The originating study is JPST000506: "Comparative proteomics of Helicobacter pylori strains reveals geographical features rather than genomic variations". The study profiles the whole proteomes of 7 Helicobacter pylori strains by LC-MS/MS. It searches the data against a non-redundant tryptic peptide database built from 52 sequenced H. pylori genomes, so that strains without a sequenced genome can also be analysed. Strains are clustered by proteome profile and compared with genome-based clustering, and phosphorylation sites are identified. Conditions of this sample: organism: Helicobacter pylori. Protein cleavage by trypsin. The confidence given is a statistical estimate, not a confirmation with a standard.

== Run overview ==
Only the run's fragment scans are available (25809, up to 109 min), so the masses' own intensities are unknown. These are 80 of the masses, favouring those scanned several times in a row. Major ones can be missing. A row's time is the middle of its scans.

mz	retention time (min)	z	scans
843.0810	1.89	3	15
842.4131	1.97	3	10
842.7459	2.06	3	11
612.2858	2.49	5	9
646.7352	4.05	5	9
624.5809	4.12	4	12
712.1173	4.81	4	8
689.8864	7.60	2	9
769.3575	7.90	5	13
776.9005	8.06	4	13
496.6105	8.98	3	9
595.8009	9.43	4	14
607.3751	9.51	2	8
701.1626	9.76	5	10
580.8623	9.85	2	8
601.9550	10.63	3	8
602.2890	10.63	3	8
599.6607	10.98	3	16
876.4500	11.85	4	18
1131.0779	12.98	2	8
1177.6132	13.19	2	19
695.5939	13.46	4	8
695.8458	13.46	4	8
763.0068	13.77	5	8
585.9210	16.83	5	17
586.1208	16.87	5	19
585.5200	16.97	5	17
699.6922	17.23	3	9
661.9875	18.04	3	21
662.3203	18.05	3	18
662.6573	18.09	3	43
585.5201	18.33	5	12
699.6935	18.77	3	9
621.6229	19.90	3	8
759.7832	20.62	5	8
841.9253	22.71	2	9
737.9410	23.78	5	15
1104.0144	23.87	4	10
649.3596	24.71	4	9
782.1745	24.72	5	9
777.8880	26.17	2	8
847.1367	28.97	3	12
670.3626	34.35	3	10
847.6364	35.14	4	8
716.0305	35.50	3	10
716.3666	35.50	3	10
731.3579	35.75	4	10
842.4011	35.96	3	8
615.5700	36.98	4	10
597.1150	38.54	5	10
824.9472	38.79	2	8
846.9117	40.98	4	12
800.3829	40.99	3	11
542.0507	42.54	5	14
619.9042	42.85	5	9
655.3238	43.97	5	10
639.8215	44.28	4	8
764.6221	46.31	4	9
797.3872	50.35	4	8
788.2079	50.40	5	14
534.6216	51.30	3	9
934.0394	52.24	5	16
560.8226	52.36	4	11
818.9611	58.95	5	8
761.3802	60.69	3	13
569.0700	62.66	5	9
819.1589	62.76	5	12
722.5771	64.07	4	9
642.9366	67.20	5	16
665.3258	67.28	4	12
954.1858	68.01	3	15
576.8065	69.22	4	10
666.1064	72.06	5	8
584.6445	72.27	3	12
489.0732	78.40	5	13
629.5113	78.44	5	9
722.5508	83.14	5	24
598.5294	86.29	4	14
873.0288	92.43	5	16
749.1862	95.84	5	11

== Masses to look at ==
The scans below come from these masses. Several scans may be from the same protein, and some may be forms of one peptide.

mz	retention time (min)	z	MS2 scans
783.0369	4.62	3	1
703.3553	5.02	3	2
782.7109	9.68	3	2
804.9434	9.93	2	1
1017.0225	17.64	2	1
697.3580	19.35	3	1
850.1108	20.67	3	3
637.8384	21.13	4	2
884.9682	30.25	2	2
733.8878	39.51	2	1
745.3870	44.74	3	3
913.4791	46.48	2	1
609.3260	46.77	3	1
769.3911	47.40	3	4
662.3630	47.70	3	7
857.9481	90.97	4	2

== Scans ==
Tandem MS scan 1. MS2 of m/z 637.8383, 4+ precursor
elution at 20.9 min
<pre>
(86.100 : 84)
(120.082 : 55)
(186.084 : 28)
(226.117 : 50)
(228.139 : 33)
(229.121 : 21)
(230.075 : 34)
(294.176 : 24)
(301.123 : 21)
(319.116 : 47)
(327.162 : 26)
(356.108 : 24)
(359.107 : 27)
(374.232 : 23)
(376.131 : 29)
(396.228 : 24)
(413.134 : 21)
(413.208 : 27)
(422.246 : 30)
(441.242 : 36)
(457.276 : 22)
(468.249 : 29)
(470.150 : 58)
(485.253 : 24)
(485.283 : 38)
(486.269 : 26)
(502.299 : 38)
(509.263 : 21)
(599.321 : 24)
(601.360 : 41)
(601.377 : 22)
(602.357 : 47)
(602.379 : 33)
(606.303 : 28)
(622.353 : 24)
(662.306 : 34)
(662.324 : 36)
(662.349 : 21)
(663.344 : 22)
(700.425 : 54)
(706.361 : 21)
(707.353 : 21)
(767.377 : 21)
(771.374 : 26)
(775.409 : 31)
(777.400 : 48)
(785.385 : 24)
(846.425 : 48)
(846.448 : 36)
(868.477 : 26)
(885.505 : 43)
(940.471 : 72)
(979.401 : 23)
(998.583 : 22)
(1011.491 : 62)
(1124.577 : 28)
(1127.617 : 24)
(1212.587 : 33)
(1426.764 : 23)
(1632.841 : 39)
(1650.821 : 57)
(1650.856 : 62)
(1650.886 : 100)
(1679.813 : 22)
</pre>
Peak annotations:
120.082 imm(F)
294.176 y2
327.162 internal PQT
441.242 y3
468.249 b5-NH3
599.321 b6
606.303 y10(2+)
706.361 y5
777.400 y6
940.471 y7
1011.491 y8
1124.577 y9
1632.841 y14-H2O
1650.856 y14
Ranked matches:
- GSLNINVSLPQTLSLAYAHQFFK (prob. 90%)

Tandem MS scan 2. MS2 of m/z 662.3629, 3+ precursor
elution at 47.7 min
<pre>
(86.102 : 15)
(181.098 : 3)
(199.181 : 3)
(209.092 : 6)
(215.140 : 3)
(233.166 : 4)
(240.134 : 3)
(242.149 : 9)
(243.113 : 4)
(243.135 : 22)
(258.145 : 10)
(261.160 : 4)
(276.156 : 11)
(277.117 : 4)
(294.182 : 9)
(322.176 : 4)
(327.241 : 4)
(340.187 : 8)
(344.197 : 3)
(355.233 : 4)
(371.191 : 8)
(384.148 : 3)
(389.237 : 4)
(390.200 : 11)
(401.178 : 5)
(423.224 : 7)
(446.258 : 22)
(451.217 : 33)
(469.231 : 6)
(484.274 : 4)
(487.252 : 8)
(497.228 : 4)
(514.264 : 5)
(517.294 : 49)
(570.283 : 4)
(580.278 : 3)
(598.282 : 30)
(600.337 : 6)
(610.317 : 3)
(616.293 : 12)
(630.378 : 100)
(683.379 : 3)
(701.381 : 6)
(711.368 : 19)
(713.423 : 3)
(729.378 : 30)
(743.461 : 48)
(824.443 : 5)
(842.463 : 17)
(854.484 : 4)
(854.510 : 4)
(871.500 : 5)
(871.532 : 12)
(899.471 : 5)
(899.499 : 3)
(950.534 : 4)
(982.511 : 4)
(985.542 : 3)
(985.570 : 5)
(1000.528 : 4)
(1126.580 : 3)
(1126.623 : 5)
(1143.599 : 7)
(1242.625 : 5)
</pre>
Peak annotations:
209.092 b2-H2O
215.140 internal LE-CO
242.149 internal QI
243.135 internal LE
258.145 y2-H2O
261.160 internal FI
276.156 y2
277.117 internal EF
322.176 b3-H2O
340.187 b3
355.233 internal QII
371.191 internal AGLE
389.237 y3
390.200 internal LEF
401.178 internal GTNQ
446.258 y4
451.217 b4-H2O
469.231 b4
484.274 y9-H2O(2+)
487.252 internal PLEF
517.294 y5
598.282 b5-H2O
600.337 internal PLEFI
616.293 b5
630.378 y6
701.381 a6
711.368 b6-H2O
713.423 internal PLEFII
729.378 b6
743.461 y7
824.443 b7-H2O
842.463 b7
854.484 y8-NH3
871.532 y8
899.471 b8
982.511 b9-H2O
985.570 y9
1000.528 b9
1242.625 b11
Ranked matches:
- EPLEFIIGTNQIIAGLEK (prob. 99%)

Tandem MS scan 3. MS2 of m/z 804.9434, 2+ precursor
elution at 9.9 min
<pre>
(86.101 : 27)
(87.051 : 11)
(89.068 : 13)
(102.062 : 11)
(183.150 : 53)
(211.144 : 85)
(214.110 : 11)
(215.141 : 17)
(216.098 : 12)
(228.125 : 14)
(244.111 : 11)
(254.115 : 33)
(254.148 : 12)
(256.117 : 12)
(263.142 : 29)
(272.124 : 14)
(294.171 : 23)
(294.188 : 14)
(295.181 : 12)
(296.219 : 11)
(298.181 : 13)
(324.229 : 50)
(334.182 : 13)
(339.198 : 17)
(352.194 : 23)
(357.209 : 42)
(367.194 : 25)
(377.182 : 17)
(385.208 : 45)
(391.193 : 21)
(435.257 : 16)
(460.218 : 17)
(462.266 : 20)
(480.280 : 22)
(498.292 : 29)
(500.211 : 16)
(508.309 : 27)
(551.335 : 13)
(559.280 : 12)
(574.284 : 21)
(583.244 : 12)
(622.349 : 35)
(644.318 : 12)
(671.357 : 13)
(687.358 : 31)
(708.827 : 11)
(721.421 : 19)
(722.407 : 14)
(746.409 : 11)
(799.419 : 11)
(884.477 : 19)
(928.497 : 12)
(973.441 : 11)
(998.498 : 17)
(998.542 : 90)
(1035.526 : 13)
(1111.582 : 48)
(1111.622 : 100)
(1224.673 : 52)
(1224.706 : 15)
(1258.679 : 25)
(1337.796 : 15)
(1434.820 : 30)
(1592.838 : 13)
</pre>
Peak annotations:
254.115 b3-H2O
272.124 b3
324.229 internal PLI
367.194 b4-H2O
377.182 internal NYV
385.208 b4
480.280 b5-H2O
498.292 b5
508.309 y4
622.349 y5
721.421 y6
884.477 y7
998.542 y8
1111.622 y9
1224.706 y10
1337.796 y11
1434.820 y12
Ranked matches:
- SSPLIINYVNTIFK (prob. 99%)

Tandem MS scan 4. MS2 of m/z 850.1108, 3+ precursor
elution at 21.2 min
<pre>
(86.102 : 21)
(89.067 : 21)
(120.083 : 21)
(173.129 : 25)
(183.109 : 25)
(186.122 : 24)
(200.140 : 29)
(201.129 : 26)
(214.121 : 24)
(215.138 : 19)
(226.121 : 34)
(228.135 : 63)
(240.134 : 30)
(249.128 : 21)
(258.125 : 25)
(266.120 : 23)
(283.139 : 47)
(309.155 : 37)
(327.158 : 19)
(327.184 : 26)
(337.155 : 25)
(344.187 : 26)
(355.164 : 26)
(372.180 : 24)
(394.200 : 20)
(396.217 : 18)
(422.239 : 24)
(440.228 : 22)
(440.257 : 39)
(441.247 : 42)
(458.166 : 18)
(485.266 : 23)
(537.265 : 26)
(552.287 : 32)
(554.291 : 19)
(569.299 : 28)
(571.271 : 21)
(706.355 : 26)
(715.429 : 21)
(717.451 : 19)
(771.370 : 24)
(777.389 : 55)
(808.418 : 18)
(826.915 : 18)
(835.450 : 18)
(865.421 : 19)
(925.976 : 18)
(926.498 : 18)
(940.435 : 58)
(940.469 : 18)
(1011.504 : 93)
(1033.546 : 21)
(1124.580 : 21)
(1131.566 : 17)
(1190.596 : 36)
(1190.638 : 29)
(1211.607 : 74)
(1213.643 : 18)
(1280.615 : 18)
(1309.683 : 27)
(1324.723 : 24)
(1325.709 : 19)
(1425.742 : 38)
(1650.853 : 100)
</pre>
The same neutral mass as scan 1, at another charge and at about the same time. Recurring here: scan 1's y3, y5, y6, y7, y8, y9 and y14.
Peak annotations:
120.083 imm(F)
240.134 b3-H2O
355.164 b4-NH3
372.180 b4
441.247 y3
485.266 b5
552.287 y4-NH3
554.291 y9-NH3(2+)
569.299 y4
706.355 y5
777.389 y6
925.976 y16(2+)
940.469 y7
1011.504 y8
1124.580 y9
1211.607 y10
1324.723 y11
1425.742 y12
1650.853 y14
Ranked matches:
- GSLNINVSLPQTLSLAYAHQFFK (prob. 99%)

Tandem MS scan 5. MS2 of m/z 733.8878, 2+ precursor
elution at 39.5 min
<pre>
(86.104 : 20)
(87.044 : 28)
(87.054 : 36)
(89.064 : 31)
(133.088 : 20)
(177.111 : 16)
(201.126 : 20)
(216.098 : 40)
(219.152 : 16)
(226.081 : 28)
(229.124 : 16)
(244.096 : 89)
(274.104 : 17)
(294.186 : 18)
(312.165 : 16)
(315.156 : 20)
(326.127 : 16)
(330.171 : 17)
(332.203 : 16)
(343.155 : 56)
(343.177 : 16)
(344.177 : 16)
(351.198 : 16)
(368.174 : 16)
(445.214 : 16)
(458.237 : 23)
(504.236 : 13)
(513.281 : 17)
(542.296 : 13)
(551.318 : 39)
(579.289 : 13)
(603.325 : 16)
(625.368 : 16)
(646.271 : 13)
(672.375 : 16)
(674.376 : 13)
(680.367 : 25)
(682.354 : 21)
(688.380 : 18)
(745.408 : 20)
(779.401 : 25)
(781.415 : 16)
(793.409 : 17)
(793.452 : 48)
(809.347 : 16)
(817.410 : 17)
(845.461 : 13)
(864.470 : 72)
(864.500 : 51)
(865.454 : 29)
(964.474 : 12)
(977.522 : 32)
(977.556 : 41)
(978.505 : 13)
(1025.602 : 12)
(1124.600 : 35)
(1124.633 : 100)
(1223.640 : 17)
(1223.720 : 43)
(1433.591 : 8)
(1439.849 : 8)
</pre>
Peak annotations:
87.054 a1
201.126 internal SL
216.098 a2
226.081 b2-H2O
244.096 b2
294.186 y2
343.155 b3
351.198 y3
551.318 y5
603.325 b5
680.367 y6
793.452 y7
864.470 y8
977.556 y9
1124.633 y10
1223.720 y11
Ranked matches:
- NEVFLALESLGFK (prob. 99%)

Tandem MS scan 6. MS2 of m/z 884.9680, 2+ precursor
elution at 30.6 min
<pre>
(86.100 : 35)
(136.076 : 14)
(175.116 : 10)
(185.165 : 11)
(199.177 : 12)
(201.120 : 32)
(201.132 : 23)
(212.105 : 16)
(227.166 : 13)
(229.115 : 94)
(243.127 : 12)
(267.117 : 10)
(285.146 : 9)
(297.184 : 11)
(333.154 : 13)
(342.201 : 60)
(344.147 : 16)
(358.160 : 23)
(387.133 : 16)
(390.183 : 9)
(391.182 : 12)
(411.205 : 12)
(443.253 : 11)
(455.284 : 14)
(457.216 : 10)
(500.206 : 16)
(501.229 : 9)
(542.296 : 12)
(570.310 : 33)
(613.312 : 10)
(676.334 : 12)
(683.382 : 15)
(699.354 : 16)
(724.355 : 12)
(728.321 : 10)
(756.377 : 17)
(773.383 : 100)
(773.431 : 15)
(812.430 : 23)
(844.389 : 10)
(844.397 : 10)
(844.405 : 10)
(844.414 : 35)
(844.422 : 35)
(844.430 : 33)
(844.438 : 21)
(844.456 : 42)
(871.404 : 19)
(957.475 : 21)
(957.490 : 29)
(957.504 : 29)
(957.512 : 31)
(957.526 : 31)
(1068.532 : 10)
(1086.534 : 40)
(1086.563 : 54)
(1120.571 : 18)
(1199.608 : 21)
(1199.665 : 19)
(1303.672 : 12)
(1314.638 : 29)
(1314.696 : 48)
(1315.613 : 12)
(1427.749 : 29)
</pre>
Peak annotations:
175.116 y1
201.120 a2
229.115 b2
342.201 b3
358.160 internal DIE
387.133 internal PC[Carbamidomethyl]E
455.284 b4
570.310 b5
676.334 y5
683.382 b6
756.377 y6-NH3
773.383 y6
812.430 b7
844.438 y7
957.512 y8
1068.532 y9-H2O
1086.563 y9
1199.665 y10
1314.696 y11
1427.749 y12
Ranked matches:
- DLLLDIEIAPC[Carbamidomethyl]EIVR (prob. 99%)

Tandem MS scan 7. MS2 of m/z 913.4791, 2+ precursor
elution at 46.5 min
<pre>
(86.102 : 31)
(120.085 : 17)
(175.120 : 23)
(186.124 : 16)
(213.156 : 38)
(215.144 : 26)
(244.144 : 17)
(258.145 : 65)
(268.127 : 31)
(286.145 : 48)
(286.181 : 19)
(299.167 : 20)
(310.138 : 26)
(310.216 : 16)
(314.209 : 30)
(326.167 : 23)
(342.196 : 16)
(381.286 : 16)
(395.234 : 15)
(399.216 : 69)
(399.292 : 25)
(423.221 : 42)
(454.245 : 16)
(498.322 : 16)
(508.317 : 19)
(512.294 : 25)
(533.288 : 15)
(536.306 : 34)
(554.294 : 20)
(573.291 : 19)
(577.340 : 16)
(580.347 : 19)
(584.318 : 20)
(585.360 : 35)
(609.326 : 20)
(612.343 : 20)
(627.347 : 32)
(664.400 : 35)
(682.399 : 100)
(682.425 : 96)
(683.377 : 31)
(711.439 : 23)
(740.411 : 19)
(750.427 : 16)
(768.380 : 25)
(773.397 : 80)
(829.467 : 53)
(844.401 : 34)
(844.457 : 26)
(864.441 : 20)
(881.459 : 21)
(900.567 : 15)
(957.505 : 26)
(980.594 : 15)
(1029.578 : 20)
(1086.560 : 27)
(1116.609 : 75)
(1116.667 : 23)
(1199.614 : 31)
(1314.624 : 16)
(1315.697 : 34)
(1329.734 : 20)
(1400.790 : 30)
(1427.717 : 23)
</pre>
Against scan 6, the neutral mass is about 57.02 Da heavier. Shared peaks include that scan's y1, y6, y8 and y9. Moved by the same mass: scan 6's b2 to 286.145, b3 to 399.216, b5 to 627.347, b6 to 740.411.
Peak annotations:
175.120 y1
258.145 a2
268.127 b2-H2O
286.145 b2
399.216 b3
609.326 b5-H2O
627.347 b5
740.411 b6
773.397 y6
957.505 y8
1086.560 y9
Ranked matches:
- [Carbamidomethyl]-DLLLDIEIAPC[Carbamidomethyl]EIVR (prob. 50%)
- D[Carbamidomethyl]LLLDIEIAPC[Carbamidomethyl]EIVR (prob. 10%)

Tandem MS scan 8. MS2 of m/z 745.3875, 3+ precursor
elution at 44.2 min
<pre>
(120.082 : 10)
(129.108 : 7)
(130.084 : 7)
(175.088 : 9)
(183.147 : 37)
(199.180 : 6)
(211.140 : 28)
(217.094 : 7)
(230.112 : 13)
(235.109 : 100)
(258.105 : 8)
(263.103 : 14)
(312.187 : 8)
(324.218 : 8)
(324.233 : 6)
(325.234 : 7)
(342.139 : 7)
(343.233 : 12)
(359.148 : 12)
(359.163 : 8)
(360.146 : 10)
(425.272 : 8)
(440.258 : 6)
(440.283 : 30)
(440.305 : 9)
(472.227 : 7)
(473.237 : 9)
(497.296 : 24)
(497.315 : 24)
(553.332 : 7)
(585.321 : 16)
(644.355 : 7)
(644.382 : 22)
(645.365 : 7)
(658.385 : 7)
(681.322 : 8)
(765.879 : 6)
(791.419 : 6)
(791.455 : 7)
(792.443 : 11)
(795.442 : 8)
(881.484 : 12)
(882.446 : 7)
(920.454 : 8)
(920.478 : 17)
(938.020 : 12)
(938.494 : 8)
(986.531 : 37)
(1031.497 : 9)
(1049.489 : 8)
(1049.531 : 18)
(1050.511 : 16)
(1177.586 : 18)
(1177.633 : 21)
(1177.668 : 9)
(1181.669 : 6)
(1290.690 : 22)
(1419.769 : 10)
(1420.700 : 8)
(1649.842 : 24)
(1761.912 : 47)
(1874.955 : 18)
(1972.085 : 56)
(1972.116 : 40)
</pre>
Peak annotations:
120.082 imm(F)
585.321 b6
1177.633 y9
1290.690 y10
1419.769 y11
1649.842 y13
Ranked matches:
- AAILSEETEIQEKDLFLER (prob. 60%)

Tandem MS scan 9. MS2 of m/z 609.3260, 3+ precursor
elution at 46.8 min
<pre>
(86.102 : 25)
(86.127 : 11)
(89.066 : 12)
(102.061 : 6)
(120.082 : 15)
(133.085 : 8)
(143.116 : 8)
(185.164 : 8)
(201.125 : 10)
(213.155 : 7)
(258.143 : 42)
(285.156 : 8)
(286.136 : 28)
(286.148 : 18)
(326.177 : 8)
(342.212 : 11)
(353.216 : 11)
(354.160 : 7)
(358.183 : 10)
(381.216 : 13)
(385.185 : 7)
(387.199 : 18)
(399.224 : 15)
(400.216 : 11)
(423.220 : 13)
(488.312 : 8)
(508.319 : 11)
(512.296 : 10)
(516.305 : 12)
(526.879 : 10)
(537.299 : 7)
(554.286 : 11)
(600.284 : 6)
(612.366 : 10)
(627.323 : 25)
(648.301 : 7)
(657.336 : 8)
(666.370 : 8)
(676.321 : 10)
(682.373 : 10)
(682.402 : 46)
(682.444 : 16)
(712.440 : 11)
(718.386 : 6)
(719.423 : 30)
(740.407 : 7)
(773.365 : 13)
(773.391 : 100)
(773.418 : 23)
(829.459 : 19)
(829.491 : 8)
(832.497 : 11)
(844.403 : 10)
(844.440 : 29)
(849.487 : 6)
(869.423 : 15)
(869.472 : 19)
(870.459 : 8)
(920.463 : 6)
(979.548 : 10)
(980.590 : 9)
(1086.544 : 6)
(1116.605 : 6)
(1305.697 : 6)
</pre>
Peak annotations:
258.143 a2
286.136 b2
381.216 b3-H2O
387.199 y6(2+)
399.224 b3
512.296 b4
516.305 y4
627.323 b5
740.407 b6
773.391 y6
844.440 y7
869.472 b7
1086.544 y9
Ranked matches:
- [Carbamidomethyl]-DLLLDIEIAPC[Carbamidomethyl]EIVR (prob. 30%)
- D[Carbamidomethyl]LLLDIEIAPC[Carbamidomethyl]EIVR (prob. 5%)

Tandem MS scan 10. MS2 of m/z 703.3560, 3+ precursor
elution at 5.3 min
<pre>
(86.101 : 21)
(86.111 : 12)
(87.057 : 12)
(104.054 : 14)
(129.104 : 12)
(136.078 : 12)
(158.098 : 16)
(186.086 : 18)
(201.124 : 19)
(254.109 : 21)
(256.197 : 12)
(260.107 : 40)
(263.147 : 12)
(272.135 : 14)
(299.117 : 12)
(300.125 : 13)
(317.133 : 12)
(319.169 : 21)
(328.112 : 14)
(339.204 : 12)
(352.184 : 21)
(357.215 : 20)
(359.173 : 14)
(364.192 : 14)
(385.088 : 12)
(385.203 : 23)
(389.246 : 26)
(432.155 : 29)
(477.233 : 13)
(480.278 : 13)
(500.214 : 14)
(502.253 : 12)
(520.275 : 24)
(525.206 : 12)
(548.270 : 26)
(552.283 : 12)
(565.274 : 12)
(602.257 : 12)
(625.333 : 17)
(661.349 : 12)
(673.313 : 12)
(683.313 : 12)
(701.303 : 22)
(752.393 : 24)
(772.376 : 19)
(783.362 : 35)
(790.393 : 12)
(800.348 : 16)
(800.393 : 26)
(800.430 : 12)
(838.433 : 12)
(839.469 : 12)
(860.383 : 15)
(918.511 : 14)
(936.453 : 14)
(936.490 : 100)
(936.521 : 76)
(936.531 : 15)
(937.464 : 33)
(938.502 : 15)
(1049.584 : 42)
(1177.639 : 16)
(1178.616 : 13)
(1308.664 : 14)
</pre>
Peak annotations:
104.054 imm(M)
136.078 imm(Y)
186.086 b2
299.117 b3-H2O
317.133 b3
339.204 internal QLP
359.173 internal VMQ
385.203 internal DLGV
389.246 y3
432.155 b4
548.270 internal PSSIY
602.257 b6
661.349 internal PSSIYL
683.313 b7-H2O
783.362 b8-NH3
800.393 b8
918.511 y8-H2O
936.490 y8
1049.584 y9
1177.639 y10
1308.664 y11
Ranked matches:
- NAMDLGVVMQLPSSIYLEK (prob. 99%)

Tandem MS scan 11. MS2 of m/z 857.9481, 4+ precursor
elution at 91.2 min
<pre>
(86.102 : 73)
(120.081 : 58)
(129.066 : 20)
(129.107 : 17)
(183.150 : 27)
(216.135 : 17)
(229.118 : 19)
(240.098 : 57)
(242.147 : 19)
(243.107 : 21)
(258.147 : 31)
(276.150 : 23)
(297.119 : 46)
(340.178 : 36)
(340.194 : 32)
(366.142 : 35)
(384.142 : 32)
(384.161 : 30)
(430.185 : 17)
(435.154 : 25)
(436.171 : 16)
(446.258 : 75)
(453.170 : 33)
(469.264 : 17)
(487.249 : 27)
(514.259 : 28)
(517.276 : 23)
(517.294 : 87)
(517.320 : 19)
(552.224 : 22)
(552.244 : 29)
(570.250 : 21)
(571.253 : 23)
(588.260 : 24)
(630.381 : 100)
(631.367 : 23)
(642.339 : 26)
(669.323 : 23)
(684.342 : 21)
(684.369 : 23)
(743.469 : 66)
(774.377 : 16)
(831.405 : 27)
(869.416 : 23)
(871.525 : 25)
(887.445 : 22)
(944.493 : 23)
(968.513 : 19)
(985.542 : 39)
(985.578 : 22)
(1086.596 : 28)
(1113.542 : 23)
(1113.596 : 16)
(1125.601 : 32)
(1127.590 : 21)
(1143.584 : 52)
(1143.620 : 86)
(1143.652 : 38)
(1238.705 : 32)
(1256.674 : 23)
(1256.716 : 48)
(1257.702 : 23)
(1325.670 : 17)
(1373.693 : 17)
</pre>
Relative to scan 2, the neutral mass is about 1443.70 Da heavier. Recurring here: that scan's y4, y5, y6, y7, y8 and y9.
Peak annotations:
120.081 imm(F)
129.066 internal AG
216.135 internal SK
229.118 internal LD
240.098 b2-H2O
243.107 internal NQ
258.147 y2-H2O
297.119 b3-H2O
446.258 y4
517.294 y5
570.250 b6-H2O
588.260 b6
630.381 y6
669.323 b7-H2O
743.469 y7
871.525 y8
985.578 y9
1086.596 y10
1143.584 b21(2+)
1143.652 y11
1238.705 y12-H2O
1256.716 y12
1257.702 y23(2+)
Ranked matches:
- EQGSSVVLDSNISKEPLEFIIGTNQIIAGLEK (prob. 90%)

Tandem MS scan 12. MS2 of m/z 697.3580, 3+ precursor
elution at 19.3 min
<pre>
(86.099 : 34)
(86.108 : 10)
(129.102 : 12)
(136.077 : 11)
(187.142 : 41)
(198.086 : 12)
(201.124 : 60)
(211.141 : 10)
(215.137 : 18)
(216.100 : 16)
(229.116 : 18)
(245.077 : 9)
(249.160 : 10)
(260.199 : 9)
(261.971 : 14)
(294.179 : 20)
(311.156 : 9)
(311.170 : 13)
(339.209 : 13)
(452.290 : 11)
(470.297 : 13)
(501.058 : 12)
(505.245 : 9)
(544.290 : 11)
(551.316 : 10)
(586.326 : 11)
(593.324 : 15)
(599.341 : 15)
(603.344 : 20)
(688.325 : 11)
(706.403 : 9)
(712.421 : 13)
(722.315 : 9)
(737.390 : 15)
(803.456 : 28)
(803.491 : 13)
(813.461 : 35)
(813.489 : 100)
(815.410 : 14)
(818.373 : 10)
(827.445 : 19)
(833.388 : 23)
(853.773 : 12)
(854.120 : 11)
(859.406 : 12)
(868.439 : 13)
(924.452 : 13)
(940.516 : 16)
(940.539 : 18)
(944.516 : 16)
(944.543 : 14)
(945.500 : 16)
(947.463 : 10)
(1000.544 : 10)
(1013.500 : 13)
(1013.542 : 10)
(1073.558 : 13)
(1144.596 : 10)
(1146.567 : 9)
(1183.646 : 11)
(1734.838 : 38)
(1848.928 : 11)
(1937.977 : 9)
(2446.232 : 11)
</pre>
Peak annotations:
86.099 imm(L/I)
129.102 y1-H2O
198.086 b2-H2O
216.100 b2
311.170 b3-H2O
586.326 y5-NH3
603.344 y5
813.489 y7
833.388 b7
944.516 y8
1073.558 y9
1144.596 y10
1146.567 b10
Ranked matches:
- [Carbamidomethyl]-GTIFLDEIAEMPLQLQSK (prob. 20%)
- [Carbamidomethyl]-GTIFLDEIAEMPIQLQSK (prob. 20%)

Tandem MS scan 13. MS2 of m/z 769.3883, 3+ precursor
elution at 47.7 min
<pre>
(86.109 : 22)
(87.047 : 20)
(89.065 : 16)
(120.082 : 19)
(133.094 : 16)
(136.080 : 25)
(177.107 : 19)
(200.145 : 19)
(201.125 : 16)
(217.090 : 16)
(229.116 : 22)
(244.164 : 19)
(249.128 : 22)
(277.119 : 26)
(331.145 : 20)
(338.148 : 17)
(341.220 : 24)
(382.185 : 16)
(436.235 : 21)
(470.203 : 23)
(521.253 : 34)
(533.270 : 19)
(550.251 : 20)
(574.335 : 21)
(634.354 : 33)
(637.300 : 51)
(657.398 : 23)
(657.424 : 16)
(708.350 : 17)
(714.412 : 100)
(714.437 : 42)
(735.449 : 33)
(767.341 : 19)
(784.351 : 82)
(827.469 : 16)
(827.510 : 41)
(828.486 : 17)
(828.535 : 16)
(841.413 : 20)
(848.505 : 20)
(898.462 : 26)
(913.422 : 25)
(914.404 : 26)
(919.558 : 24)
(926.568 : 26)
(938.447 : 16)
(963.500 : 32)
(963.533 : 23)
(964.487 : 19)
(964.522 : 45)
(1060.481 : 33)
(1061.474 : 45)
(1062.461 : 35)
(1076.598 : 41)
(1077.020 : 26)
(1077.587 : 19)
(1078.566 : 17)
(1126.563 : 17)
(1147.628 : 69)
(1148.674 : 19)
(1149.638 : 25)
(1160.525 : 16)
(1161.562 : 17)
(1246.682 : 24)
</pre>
Peak annotations:
120.082 imm(F)
574.335 b11(2+)
637.300 y6
767.341 y7-NH3
784.351 y7
848.505 b8
913.422 y8
963.533 b9
1060.481 y9
1076.598 b10
1147.628 b11
Ranked matches:
- GVVHQLITDLAVFEFSSNAMK (prob. 90%)

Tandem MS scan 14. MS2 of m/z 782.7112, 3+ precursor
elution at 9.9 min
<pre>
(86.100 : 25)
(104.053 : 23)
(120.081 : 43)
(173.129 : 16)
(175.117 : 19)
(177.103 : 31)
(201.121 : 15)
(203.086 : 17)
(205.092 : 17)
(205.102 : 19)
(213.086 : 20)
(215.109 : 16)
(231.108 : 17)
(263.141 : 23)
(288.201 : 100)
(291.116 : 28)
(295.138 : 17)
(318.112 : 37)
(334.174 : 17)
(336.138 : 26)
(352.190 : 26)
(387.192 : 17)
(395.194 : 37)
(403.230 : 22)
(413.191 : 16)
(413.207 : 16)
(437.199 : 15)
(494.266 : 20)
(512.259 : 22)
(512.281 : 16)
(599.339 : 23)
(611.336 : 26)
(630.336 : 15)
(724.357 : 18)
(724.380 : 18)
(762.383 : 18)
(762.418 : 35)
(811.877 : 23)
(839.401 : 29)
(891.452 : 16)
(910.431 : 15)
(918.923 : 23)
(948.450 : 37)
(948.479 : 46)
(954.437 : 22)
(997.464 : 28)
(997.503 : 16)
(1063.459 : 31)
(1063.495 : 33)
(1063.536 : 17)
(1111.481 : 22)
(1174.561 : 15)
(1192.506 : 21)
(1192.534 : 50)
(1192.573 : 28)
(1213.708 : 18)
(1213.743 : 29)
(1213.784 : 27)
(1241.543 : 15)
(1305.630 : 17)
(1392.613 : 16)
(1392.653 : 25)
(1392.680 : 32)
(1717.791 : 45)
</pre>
Peak annotations:
104.053 imm(M)
120.081 imm(F)
175.117 y1
213.086 b2-H2O
288.201 y2
413.207 b4-H2O
512.259 b5-H2O
611.336 b6-H2O
724.380 y6
839.401 y7
910.431 y8
997.464 y9
1241.543 y11-NH3
1717.791 y16
Ranked matches:
- ETVTVVPGASFFNSADSFAMIR (prob. 90%)

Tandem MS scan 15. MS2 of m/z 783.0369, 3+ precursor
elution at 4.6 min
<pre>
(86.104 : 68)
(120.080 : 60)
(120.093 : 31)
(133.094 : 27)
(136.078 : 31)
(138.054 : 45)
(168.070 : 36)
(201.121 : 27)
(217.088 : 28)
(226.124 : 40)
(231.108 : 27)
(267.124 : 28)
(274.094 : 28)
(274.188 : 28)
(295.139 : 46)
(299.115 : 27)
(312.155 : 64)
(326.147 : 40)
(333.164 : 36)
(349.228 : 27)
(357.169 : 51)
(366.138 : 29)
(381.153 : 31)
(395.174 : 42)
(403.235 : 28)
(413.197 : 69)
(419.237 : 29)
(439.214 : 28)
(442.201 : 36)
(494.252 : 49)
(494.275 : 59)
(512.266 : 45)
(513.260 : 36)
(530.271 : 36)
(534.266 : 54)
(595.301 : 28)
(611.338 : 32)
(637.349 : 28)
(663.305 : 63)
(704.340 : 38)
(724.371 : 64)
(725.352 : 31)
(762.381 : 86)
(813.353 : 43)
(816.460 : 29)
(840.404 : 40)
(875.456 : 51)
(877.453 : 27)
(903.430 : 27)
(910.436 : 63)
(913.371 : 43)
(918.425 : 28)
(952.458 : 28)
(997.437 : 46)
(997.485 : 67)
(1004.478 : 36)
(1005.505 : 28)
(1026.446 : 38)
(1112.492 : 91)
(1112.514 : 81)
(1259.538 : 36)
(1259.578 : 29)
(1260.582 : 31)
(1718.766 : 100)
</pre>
Relative to scan 14, the neutral mass is about 0.98 Da heavier. Recurring here: scan 14's y6, y8 and y9. Moved by the same mass: scan 14's y16 to 1718.766.
Peak annotations:
120.080 imm(F)
312.155 b3-H2O
413.197 b4-H2O
419.237 y3
512.266 b5-H2O
611.338 b6-H2O
637.349 y5
724.371 y6
910.436 y8
997.485 y9
1112.514 y10
1259.578 y11
1260.582 y11 13C
1718.766 y16
Ranked matches:
- ETVTVVPGASFFN[Deamidated]SADSFAMIR (prob. 90%)

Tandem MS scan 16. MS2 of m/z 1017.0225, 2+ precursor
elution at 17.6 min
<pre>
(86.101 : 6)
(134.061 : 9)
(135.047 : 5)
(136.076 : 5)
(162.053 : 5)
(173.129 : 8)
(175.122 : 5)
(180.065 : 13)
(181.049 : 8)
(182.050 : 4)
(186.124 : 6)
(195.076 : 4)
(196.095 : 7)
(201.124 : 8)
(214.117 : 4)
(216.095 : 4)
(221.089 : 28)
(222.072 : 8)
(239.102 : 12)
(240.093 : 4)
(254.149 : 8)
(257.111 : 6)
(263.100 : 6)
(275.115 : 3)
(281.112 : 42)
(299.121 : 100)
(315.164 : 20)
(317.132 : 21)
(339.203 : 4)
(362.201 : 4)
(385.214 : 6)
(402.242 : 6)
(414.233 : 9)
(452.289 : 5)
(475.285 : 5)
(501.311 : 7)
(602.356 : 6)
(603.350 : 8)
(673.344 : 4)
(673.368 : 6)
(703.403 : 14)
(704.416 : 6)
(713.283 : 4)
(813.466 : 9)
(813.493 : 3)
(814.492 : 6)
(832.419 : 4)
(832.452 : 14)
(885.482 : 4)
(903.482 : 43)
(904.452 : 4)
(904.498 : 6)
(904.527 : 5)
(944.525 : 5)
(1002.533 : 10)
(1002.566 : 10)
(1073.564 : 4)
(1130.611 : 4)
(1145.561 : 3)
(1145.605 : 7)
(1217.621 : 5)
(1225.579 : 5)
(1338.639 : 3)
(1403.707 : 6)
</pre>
Peak annotations:
254.149 b3-H2O
362.201 y3
475.285 y4
603.350 y5
813.493 y7
944.525 y8
1073.564 y9
Ranked matches:
- GTIFLDEIAEMPLQLQSK (prob. 45%)
- GTIFLDEIAEMPIQLQSK (prob. 45%)

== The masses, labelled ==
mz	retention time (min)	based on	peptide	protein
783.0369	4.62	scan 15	ETVTVVPGASFFN[Deamidated]SADSFAMIR	a variant or close relative of scoB
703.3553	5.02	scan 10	NAMDLGVVMQLPSSIYLEK	glmU
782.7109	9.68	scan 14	ETVTVVPGASFFNSADSFAMIR	a variant or close relative of scoB
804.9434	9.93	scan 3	SSPLIINYVNTIFK	a variant or close relative of DNA 3'-5' helicase (A0A1A9H9X7)
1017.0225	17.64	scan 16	GTIFLDEIAEMPLQLQSK (I or L uncertain)	flgR
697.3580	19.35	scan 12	[Carbamidomethyl]-GTIFLDEIAEMPLQLQSK (only a guess)	flgR, if the peptide is right
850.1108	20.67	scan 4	GSLNINVSLPQTLSLAYAHQFFK	Transporter (A0AAE7AT12)
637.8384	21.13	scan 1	GSLNINVSLPQTLSLAYAHQFFK	Transporter (A0AAE7AT12)
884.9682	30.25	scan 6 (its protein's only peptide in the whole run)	DLLLDIEIAPC[Carbamidomethyl]EIVR	panC (rests on one peptide)
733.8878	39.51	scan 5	NEVFLALESLGFK	ruvA
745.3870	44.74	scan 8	AAILSEETEIQEKDLFLER (uncertain)	flgR, if the peptide is right
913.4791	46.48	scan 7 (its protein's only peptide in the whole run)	[Carbamidomethyl]-DLLLDIEIAPC[Carbamidomethyl]EIVR (uncertain)	panC, if the peptide is right (rests on one peptide)
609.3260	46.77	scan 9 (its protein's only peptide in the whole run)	[Carbamidomethyl]-DLLLDIEIAPC[Carbamidomethyl]EIVR (only a guess)	panC, if the peptide is right (rests on one peptide)
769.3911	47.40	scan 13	GVVHQLITDLAVFEFSSNAMK	a variant or close relative of scoB
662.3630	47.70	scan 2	EPLEFIIGTNQIIAGLEK	Peptidyl-prolyl cis-trans isomerase (A0A439CBQ8)
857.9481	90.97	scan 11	EQGSSVVLDSNISKEPLEFIIGTNQIIAGLEK	Peptidyl-prolyl cis-trans isomerase (A0A439CBQ8)

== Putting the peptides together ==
- Scans 2 and 11: 2 peptides of Peptidyl-prolyl cis-trans isomerase (HK440_06245, A0A439CBQ8). These scans cover residues 21-52 of its 185 residues.
- Scans 13, 14 and 15: 2 peptides of Succinyl-CoA:3-ketoacid coenzyme A transferase subunit B (scoB, P56007) or of its close relatives.